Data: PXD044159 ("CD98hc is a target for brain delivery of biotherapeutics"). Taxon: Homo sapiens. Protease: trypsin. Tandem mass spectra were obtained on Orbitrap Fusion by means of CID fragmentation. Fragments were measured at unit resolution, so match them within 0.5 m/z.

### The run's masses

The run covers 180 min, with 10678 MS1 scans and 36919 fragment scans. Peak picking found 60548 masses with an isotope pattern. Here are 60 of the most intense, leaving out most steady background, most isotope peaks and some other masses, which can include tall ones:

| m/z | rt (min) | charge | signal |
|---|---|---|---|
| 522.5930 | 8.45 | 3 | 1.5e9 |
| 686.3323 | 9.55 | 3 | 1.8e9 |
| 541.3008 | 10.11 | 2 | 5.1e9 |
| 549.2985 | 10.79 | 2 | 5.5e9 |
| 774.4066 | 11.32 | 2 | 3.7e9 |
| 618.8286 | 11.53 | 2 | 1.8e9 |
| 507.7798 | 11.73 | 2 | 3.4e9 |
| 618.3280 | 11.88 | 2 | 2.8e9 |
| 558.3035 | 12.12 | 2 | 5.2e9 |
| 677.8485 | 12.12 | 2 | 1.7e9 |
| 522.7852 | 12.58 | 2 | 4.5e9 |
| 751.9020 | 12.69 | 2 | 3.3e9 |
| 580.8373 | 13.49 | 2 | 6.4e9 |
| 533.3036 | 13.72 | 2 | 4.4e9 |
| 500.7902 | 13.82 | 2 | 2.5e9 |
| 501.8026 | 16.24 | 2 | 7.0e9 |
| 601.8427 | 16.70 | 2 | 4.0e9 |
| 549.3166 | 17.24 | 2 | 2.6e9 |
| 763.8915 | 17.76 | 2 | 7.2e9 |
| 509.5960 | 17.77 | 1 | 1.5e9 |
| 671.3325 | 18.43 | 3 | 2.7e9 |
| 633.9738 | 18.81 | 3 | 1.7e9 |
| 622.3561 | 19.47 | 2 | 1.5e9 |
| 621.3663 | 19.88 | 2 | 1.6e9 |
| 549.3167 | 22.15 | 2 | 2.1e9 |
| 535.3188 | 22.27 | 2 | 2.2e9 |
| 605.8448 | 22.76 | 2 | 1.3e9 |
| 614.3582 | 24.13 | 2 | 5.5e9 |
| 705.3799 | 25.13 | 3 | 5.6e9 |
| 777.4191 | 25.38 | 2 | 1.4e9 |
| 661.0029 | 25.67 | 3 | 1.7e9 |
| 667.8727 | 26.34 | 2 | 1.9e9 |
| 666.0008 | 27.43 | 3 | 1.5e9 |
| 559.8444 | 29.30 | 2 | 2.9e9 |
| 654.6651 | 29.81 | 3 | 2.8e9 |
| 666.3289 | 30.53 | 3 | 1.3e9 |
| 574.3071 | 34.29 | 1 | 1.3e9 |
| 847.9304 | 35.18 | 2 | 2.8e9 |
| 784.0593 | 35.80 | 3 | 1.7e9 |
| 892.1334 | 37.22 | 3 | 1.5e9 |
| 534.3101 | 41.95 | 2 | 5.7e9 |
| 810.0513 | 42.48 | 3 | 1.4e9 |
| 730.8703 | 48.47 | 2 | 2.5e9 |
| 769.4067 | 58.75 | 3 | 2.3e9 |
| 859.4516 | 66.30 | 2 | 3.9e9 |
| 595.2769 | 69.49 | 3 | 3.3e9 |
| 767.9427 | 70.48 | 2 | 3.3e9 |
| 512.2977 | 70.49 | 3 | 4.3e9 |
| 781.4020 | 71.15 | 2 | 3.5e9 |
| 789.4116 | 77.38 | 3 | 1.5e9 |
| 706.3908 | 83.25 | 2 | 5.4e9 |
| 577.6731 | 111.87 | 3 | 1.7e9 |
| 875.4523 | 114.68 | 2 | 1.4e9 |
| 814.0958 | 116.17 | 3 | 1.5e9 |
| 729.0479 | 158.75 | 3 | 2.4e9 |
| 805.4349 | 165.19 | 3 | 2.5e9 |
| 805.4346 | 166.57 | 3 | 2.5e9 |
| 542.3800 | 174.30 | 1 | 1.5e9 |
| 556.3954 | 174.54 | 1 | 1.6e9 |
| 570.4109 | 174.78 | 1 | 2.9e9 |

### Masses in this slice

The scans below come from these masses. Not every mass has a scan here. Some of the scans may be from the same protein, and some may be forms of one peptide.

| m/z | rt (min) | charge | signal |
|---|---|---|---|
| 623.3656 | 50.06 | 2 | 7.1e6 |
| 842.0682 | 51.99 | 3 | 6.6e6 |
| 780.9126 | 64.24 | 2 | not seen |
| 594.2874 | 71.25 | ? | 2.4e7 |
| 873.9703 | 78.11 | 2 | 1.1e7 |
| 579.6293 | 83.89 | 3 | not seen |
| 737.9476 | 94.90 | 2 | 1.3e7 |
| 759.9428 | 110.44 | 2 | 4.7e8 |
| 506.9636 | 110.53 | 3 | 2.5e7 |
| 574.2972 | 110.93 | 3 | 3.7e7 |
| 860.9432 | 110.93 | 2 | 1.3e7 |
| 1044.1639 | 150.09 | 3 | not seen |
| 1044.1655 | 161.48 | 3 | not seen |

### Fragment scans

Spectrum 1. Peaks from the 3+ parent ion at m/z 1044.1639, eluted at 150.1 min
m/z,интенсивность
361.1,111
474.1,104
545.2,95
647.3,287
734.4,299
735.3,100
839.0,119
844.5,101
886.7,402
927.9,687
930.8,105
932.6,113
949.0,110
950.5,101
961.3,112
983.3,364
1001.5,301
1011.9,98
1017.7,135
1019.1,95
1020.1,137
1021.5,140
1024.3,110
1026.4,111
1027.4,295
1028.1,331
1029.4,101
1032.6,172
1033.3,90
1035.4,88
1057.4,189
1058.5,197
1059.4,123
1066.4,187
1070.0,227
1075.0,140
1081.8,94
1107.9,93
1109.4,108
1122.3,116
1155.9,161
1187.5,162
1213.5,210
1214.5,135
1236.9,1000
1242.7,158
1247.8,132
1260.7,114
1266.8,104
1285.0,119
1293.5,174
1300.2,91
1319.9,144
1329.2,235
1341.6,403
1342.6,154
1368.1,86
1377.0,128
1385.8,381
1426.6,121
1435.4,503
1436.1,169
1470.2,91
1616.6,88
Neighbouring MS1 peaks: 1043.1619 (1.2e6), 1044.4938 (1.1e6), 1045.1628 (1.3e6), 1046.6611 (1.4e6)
Interpretation: [TMT6plex]-GC[Carbamidomethyl]TVSPQVEDSEGTIQFDGEGYALVSR
Certainty: 90%
Not ruled out: -
Source protein: Laminin subunit alpha-2 (LAMA2, P24043)
Annotated peaks: 361.1 = y3, 474.1 = y4, 545.2 = y5, 1066.4 = y10, 1213.5 = y11, 1341.6 = y12, 1242.7 = y23^2, 647.3 = b4, 734.4 = b5, 1058.5 = b8, 1187.5 = b9, 839.0 = b14^2, 1033.3 = b17^2, 1293.5 = b22^2, 1329.2 = b23^2, 1385.8 = b24^2, 1435.4 = b25^2, 1028.1 = y19-H2O^2, 950.5 = b16-H2O^2, 735.3 = b5+i, 1059.4 = b8+i, 1214.5 = y11+i

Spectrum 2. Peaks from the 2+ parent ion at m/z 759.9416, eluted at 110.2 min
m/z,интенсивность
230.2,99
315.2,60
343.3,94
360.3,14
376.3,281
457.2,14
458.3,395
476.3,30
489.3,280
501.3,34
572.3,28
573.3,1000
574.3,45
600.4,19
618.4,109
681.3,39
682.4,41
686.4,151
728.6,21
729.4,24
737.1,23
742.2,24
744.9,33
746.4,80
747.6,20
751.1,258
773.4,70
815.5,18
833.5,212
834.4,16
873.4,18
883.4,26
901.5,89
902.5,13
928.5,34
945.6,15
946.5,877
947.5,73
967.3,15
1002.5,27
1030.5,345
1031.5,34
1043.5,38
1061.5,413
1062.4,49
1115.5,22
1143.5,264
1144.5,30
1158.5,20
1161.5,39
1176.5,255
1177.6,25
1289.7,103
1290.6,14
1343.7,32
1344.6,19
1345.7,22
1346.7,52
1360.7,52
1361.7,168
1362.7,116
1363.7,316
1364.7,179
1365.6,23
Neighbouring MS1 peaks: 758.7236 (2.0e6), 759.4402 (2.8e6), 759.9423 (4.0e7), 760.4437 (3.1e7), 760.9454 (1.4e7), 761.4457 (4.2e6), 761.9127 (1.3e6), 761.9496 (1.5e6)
Interpretation: [TMT6plex]-IDDLSQEIK[TMT6plex]
Certainty: 99%
Not ruled out: -
Source protein: Laminin subunit alpha-2 (LAMA2, P24043)
Annotated peaks: 376.3 = y1, 489.3 = y2, 618.4 = y3, 746.4 = y4, 833.5 = y5, 946.5 = y6, 1061.5 = y7, 1176.5 = y8, 343.3 = b1, 458.3 = b2, 573.3 = b3, 686.4 = b4, 773.4 = b5, 901.5 = b6, 1030.5 = b7, 1143.5 = b8, 600.4 = y3-H2O, 729.4 = y4-NH3, 815.5 = y5-H2O, 928.5 = y6-H2O, 1043.5 = y7-H2O, 1158.5 = y8-H2O, 883.4 = b6-H2O, 315.2 = a1, 1002.5 = a7, 1115.5 = a8, 751.1 = prec-H2O^2, 574.3 = b3+i, 834.4 = y5+i, 902.5 = b6+i, 947.5 = y6+i, 1031.5 = b7+i, 1062.4 = y7+i, 1144.5 = b8+i, 1177.6 = y8+i

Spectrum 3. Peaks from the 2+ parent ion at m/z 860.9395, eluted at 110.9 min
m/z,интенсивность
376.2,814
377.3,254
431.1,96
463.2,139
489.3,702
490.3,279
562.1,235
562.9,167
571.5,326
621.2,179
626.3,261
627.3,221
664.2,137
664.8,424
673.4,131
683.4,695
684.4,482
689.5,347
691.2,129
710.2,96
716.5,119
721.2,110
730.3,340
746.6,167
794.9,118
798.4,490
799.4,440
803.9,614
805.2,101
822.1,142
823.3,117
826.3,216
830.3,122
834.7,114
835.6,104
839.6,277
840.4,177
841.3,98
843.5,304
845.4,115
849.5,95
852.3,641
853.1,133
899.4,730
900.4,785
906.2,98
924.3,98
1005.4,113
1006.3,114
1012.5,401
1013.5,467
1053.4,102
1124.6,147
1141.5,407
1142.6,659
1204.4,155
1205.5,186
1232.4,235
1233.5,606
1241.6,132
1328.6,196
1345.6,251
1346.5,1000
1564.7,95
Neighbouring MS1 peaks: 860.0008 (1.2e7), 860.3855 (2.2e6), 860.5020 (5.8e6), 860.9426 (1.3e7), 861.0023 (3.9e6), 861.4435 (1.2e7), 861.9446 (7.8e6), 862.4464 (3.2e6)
Interpretation: DFMSVELTDGHIK[TMT6plex]
Certainty: 99%
Not ruled out: -
Source protein: Laminin subunit alpha-2 (LAMA2, P24043)
Annotated peaks: 376.2 = y1, 489.3 = y2, 626.3 = y3, 683.4 = y4, 798.4 = y5, 899.4 = y6, 1012.5 = y7, 1141.5 = y8, 571.5 = y8^2, 664.8 = y10^2, 730.3 = y11^2, 1232.4 = b11, 1345.6 = b12, 673.4 = b12^2, 1124.6 = y8-NH3, 463.2 = b4-H2O, 562.1 = b5-H2O, 691.2 = b6-H2O, 852.3 = prec-H2O^2, 377.3 = y1+i, 490.3 = y2+i

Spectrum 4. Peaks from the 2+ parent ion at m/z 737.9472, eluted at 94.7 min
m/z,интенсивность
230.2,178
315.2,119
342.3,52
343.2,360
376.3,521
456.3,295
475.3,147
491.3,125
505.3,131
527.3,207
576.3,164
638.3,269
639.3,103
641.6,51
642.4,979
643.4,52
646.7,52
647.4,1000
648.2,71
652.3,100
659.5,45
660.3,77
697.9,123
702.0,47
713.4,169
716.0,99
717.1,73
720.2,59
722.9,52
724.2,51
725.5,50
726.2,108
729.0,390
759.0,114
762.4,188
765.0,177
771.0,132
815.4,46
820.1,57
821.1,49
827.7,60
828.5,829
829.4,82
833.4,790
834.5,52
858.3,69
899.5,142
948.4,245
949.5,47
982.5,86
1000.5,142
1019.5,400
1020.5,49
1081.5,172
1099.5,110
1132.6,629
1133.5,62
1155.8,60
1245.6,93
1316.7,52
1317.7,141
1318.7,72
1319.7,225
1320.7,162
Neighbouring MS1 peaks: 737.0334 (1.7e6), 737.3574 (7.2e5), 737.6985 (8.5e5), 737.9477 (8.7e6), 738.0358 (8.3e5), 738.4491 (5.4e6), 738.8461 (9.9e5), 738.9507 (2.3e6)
Interpretation: [TMT6plex]-IIADADATVK[TMT6plex]
Certainty: 99%
Not ruled out: -
Source protein: Laminin subunit alpha-2 (LAMA2, P24043)
Annotated peaks: 376.3 = y1, 475.3 = y2, 576.3 = y3, 647.4 = y4, 762.4 = y5, 833.4 = y6, 948.4 = y7, 1019.5 = y8, 1132.6 = y9, 343.2 = b1, 456.3 = b2, 527.3 = b3, 642.4 = b4, 713.4 = b5, 828.5 = b6, 899.5 = b7, 1000.5 = b8, 1099.5 = b9, 815.4 = y6-H2O, 982.5 = b8-H2O, 1081.5 = b9-H2O, 315.2 = a1, 729.0 = prec-H2O^2, 643.4 = b4+i, 648.2 = y4+i, 829.4 = b6+i, 834.5 = y6+i, 949.5 = y7+i, 1020.5 = y8+i, 1133.5 = y9+i

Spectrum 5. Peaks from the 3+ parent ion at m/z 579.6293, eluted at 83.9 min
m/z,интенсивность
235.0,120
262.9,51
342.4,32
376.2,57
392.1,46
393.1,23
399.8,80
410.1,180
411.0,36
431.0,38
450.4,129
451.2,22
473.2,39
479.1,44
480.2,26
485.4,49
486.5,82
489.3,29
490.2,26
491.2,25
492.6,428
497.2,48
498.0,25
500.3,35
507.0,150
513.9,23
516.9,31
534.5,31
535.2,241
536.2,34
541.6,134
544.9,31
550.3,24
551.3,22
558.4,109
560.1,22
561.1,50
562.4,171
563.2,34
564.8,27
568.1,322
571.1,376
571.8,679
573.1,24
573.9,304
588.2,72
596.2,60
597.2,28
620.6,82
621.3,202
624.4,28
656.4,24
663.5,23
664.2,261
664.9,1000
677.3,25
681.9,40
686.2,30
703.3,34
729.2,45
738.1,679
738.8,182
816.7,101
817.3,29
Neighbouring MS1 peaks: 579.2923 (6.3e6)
Relative to scan 3, the neutral mass is about 16.00 Da heavier. Shared peaks include scan 3's y1, y2, y8^2 and y10^2. Moved by the same mass, divided by the ion's charge: that scan's y11^2 to 738.1.
Interpretation: DFM[Oxidation]SVELTDGHIK[TMT6plex]
Certainty: 99%
Not ruled out: -
Source protein: Laminin subunit alpha-2 (LAMA2, P24043)
Annotated peaks: 376.2 = y1, 489.3 = y2, 450.4 = y6^2, 507.0 = y7^2, 571.1 = y8^2, 621.3 = y9^2, 664.9 = y10^2, 738.1 = y11^2, 492.6 = y11^3, 541.6 = y12^3, 262.9 = b2, 410.1 = b3, 497.2 = b4, 596.2 = b5, 562.4 = y8-H2O^2, 479.1 = b4-H2O, 235.0 = a2, 573.9 = prec-H2O^3, 411.0 = b3+i, 597.2 = b5+i

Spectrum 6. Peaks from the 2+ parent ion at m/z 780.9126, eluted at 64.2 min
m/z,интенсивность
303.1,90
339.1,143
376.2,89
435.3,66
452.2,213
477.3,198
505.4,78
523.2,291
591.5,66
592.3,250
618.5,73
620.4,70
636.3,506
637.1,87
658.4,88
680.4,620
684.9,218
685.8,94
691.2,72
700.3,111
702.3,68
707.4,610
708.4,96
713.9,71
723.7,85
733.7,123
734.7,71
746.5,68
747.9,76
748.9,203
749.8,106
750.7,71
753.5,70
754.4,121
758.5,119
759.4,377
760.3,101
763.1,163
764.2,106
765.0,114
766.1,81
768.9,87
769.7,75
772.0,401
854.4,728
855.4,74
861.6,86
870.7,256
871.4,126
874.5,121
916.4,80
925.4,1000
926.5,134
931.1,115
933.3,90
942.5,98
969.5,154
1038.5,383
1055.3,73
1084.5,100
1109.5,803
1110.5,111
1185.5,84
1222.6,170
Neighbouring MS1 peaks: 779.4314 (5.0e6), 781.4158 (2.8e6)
Interpretation: NSHIAIAFDDTK[TMT6plex]
Certainty: 99%
Not ruled out: -
Source protein: Laminin subunit alpha-2 (LAMA2, P24043)
Annotated peaks: 376.2 = y1, 477.3 = y2, 592.3 = y3, 925.4 = y6, 1038.5 = y7, 1109.5 = y8, 1222.6 = y9, 680.4 = y10^2, 339.1 = b3, 452.2 = b4, 523.2 = b5, 636.3 = b6, 969.5 = b9, 1084.5 = b10, 1185.5 = b11, 435.3 = b4-NH3, 505.4 = b5-H2O, 707.4 = b7 or y4, 854.4 = y5 or b8, 772.0 = prec-H2O^2, 637.1 = b6+i, 926.5 = y6+i, 1110.5 = y8+i

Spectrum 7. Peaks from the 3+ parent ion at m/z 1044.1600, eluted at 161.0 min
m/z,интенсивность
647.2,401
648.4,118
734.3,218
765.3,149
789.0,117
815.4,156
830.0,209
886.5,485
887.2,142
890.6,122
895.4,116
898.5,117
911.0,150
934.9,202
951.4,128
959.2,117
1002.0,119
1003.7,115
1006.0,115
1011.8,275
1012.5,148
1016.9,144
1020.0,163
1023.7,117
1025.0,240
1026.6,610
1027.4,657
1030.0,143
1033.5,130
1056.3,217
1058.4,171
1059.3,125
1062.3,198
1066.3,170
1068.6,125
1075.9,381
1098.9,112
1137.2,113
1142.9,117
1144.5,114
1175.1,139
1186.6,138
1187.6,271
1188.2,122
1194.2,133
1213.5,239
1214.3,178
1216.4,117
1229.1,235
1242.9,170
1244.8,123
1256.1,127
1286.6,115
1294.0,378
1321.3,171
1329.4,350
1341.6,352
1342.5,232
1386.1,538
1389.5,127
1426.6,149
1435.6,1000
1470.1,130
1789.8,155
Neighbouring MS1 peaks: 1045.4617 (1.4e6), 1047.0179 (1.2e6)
Same precursor as scan 1, but 11 min later. The peaks in common include that scan's b9, b22^2, b23^2, b24^2, b25^2, y10, y11 and y12.
Interpretation: [TMT6plex]-GC[Carbamidomethyl]TVSPQVEDSEGTIQFDGEGYALVSR
Certainty: 90%
Not ruled out: -
Source protein: Laminin subunit alpha-2 (LAMA2, P24043)
Annotated peaks: 765.3 = y7, 951.4 = y9, 1066.3 = y10, 1213.5 = y11, 1341.6 = y12, 647.2 = b4, 734.3 = b5, 1058.4 = b8, 1187.6 = b9, 1389.5 = b11, 1789.8 = b15, 895.4 = b15^2, 1294.0 = b22^2, 1329.4 = b23^2, 1386.1 = b24^2, 1435.6 = b25^2, 830.0 = b14-H2O^2, 886.5 = b15-H2O^2, 648.4 = b4+i, 1059.3 = b8+i, 1214.3 = y11+i

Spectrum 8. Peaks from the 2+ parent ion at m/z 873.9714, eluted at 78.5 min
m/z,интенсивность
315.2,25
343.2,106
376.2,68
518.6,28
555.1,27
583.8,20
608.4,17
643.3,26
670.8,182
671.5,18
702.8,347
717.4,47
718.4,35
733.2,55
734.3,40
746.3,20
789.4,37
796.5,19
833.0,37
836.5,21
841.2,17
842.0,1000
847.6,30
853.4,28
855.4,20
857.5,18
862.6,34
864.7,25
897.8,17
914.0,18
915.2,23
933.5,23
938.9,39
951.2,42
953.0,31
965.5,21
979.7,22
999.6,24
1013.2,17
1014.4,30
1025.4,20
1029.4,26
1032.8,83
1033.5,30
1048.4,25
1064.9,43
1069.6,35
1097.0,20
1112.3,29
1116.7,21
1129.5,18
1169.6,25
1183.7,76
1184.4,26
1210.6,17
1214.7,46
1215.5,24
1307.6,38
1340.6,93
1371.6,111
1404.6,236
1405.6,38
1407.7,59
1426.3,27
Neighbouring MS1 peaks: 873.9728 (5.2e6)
Interpretation: [TMT6plex]-LPPM[Oxidation]SEELNDK[TMT6plex]
Certainty: 98%
Not ruled out: -
Source protein: Laminin subunit alpha-2 (LAMA2, P24043)
Annotated peaks: 376.2 = y1, 718.4 = y4, 847.6 = y5, 1307.6 = y9, 1404.6 = y10, 702.8 = y10^2, 343.2 = b1, 1029.4 = b7, 1371.6 = b10, 315.2 = a1, 1405.6 = y10+i

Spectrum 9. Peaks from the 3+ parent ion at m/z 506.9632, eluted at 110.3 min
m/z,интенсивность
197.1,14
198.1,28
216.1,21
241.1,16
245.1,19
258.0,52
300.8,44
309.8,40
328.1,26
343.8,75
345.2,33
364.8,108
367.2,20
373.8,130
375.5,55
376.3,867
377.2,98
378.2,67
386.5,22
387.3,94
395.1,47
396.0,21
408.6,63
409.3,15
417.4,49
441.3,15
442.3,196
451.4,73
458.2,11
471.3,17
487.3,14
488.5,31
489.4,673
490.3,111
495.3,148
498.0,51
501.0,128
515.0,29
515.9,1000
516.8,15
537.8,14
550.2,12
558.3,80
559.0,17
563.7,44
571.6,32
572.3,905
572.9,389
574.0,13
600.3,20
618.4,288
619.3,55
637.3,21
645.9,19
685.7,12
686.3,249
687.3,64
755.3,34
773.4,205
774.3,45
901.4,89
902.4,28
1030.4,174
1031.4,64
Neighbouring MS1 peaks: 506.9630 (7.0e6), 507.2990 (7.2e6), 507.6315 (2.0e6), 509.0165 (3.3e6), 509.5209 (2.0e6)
Same neutral mass as scan 2, in a different charge state and at about the same time. Recurring here: that scan's b4, b5, b6, b7, y1, y2 and y3.
Interpretation: [TMT6plex]-IDDLSQEIK[TMT6plex]
Certainty: 99%
Not ruled out: -
Source protein: Laminin subunit alpha-2 (LAMA2, P24043)
Annotated peaks: 376.3 = y1, 489.4 = y2, 618.4 = y3, 309.8 = y3^2, 373.8 = y4^2, 417.4 = y5^2, 686.3 = b4, 343.8 = b4^2, 773.4 = b5, 387.3 = b5^2, 901.4 = b6, 451.4 = b6^2, 1030.4 = b7, 515.9 = b7^2, 572.3 = b8^2, 364.8 = y4-H2O^2, 755.3 = b5-H2O, 442.3 = b6-H2O^2, 501.0 = prec-H2O^3, 377.2 = y1+i, 490.3 = y2+i, 619.3 = y3+i, 687.3 = b4+i, 774.3 = b5+i, 902.4 = b6+i, 1031.4 = b7+i

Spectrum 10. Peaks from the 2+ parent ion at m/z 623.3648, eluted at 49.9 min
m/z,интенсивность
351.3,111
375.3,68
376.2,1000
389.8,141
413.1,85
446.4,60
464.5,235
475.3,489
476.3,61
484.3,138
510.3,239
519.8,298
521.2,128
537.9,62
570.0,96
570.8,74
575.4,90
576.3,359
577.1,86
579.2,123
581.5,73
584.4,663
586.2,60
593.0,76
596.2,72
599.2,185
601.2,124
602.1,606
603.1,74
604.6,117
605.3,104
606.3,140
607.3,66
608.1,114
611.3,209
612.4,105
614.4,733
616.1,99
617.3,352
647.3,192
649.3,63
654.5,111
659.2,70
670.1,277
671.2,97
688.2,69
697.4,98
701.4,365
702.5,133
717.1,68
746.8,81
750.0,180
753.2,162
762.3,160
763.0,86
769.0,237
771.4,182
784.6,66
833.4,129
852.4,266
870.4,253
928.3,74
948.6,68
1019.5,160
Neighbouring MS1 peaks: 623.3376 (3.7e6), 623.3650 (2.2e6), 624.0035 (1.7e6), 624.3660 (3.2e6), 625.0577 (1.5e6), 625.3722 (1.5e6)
Relative to scan 4, this peptide measures about 229.16 Da lighter. The peaks in common include scan 4's y1, y2, y3, y4, y5, y6, y7 and y8. Moved by the same mass: scan 4's b4 to 413.1, b5 to 484.3, b6 to 599.2, b8 to 771.4, b9 to 870.4.
Interpretation: IIADADATVK[TMT6plex]
Certainty: 99%
Not ruled out: -
Source protein: Laminin subunit alpha-2 (LAMA2, P24043)
Annotated peaks: 376.2 = y1, 475.3 = y2, 576.3 = y3, 647.3 = y4, 762.3 = y5, 833.4 = y6, 948.6 = y7, 1019.5 = y8, 510.3 = y8^2, 413.1 = b4, 484.3 = b5, 599.2 = b6, 771.4 = b8, 870.4 = b9, 753.2 = b8-H2O, 852.4 = b9-H2O, 614.4 = prec-H2O^2, 476.3 = y2+i

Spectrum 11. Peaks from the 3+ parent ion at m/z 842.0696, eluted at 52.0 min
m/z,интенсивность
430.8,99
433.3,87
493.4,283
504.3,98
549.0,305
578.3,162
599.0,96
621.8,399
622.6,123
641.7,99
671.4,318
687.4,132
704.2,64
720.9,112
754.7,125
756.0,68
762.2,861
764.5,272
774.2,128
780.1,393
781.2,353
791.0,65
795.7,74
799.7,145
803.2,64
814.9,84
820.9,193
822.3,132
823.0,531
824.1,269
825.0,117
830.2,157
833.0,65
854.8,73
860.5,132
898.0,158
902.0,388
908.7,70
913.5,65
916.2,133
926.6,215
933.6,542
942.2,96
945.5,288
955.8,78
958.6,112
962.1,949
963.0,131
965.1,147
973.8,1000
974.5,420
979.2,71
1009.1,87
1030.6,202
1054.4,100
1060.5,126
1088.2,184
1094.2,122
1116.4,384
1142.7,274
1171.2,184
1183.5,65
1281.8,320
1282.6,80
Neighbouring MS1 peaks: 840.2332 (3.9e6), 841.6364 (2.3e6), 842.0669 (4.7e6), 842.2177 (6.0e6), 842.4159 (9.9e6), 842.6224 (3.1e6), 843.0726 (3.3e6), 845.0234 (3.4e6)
Interpretation: VSYDLGSGM[Oxidation]ASVVSNQNHNDGK[TMT6plex]
Certainty: 99%
Not ruled out: -
Source protein: Laminin subunit alpha-2 (LAMA2, P24043)
Annotated peaks: 433.3 = y2, 913.5 = y6, 621.8 = y9^2, 671.4 = y10^2, 720.9 = y11^2, 764.5 = y12^2, 902.0 = y15^2, 945.5 = y16^2, 973.8 = y17^2, 1030.6 = y18^2, 1088.2 = y19^2, 780.1 = y20^3, 578.3 = b5, 926.6 = b9, 1183.5 = b12, 641.7 = b13^2, 791.0 = y13-H2O^2, 704.2 = b7-H2O

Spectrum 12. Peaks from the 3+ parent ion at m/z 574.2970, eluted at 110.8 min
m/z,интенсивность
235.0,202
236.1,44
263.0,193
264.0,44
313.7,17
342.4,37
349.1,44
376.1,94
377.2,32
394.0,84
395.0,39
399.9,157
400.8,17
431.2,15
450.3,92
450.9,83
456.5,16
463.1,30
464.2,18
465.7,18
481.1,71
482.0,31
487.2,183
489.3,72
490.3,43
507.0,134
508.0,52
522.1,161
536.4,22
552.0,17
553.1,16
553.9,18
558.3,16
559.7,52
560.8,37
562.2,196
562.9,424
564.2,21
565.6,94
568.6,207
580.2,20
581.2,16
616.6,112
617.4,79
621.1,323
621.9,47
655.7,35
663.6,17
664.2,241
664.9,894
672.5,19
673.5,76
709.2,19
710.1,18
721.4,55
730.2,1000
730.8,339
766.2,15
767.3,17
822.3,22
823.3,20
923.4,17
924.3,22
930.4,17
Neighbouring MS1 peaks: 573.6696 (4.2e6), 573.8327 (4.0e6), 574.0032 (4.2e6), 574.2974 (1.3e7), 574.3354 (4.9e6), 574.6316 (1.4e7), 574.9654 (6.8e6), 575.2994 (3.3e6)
The same neutral mass as scan 3, in a different charge state and at about the same time. Recurring here: that scan's b12^2, y1, y2 and y11^2.
Interpretation: DFMSVELTDGHIK[TMT6plex]
Certainty: 99%
Not ruled out: -
Source protein: Laminin subunit alpha-2 (LAMA2, P24043)
Annotated peaks: 376.1 = y1, 489.3 = y2, 399.9 = y5^2, 450.3 = y6^2, 507.0 = y7^2, 621.1 = y9^2, 730.2 = y11^2, 487.2 = y11^3, 263.0 = b2, 394.0 = b3, 481.1 = b4, 709.2 = b6, 822.3 = b7, 923.4 = b8, 616.6 = b11^2, 673.5 = b12^2, 463.1 = b4-H2O, 562.2 = b5-H2O, 235.0 = a2, 664.2 = y10^2 or b12-H2O^2, 568.6 = prec-H2O^3, 377.2 = y1+i, 482.0 = b4+i

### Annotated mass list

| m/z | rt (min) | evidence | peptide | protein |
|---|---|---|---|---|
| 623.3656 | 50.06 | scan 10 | IIADADATVK[TMT6plex] | LAMA2 |
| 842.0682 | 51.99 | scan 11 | VSYDLGSGM[Oxidation]ASVVSNQNHNDGK[TMT6plex] | LAMA2 |
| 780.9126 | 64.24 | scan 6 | NSHIAIAFDDTK[TMT6plex] | LAMA2 |
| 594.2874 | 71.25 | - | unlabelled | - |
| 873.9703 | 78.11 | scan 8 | [TMT6plex]-LPPM[Oxidation]SEELNDK[TMT6plex] | LAMA2 |
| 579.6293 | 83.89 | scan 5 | DFM[Oxidation]SVELTDGHIK[TMT6plex] | LAMA2 |
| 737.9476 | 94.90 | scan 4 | [TMT6plex]-IIADADATVK[TMT6plex] | LAMA2 |
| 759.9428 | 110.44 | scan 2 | [TMT6plex]-IDDLSQEIK[TMT6plex] | LAMA2 |
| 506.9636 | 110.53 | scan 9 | [TMT6plex]-IDDLSQEIK[TMT6plex] | LAMA2 |
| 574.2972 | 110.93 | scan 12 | DFMSVELTDGHIK[TMT6plex] | LAMA2 |
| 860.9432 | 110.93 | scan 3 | DFMSVELTDGHIK[TMT6plex] | LAMA2 |
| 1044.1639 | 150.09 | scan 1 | [TMT6plex]-GC[Carbamidomethyl]TVSPQVEDSEGTIQFDGEGYALVSR | LAMA2 |
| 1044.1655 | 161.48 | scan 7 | [TMT6plex]-GC[Carbamidomethyl]TVSPQVEDSEGTIQFDGEGYALVSR | LAMA2 |

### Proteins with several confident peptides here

- Scans 1, 2, 3, 4, 5, 6, 7, 8, 9, 10, 11 and 12: 7 peptides of Laminin subunit alpha-2 (LAMA2, P24043). These scans cover residues 1863-1882, 2091-2100, 2327-2353, 2387-2421 and 2771-2782 of its 3122 residues.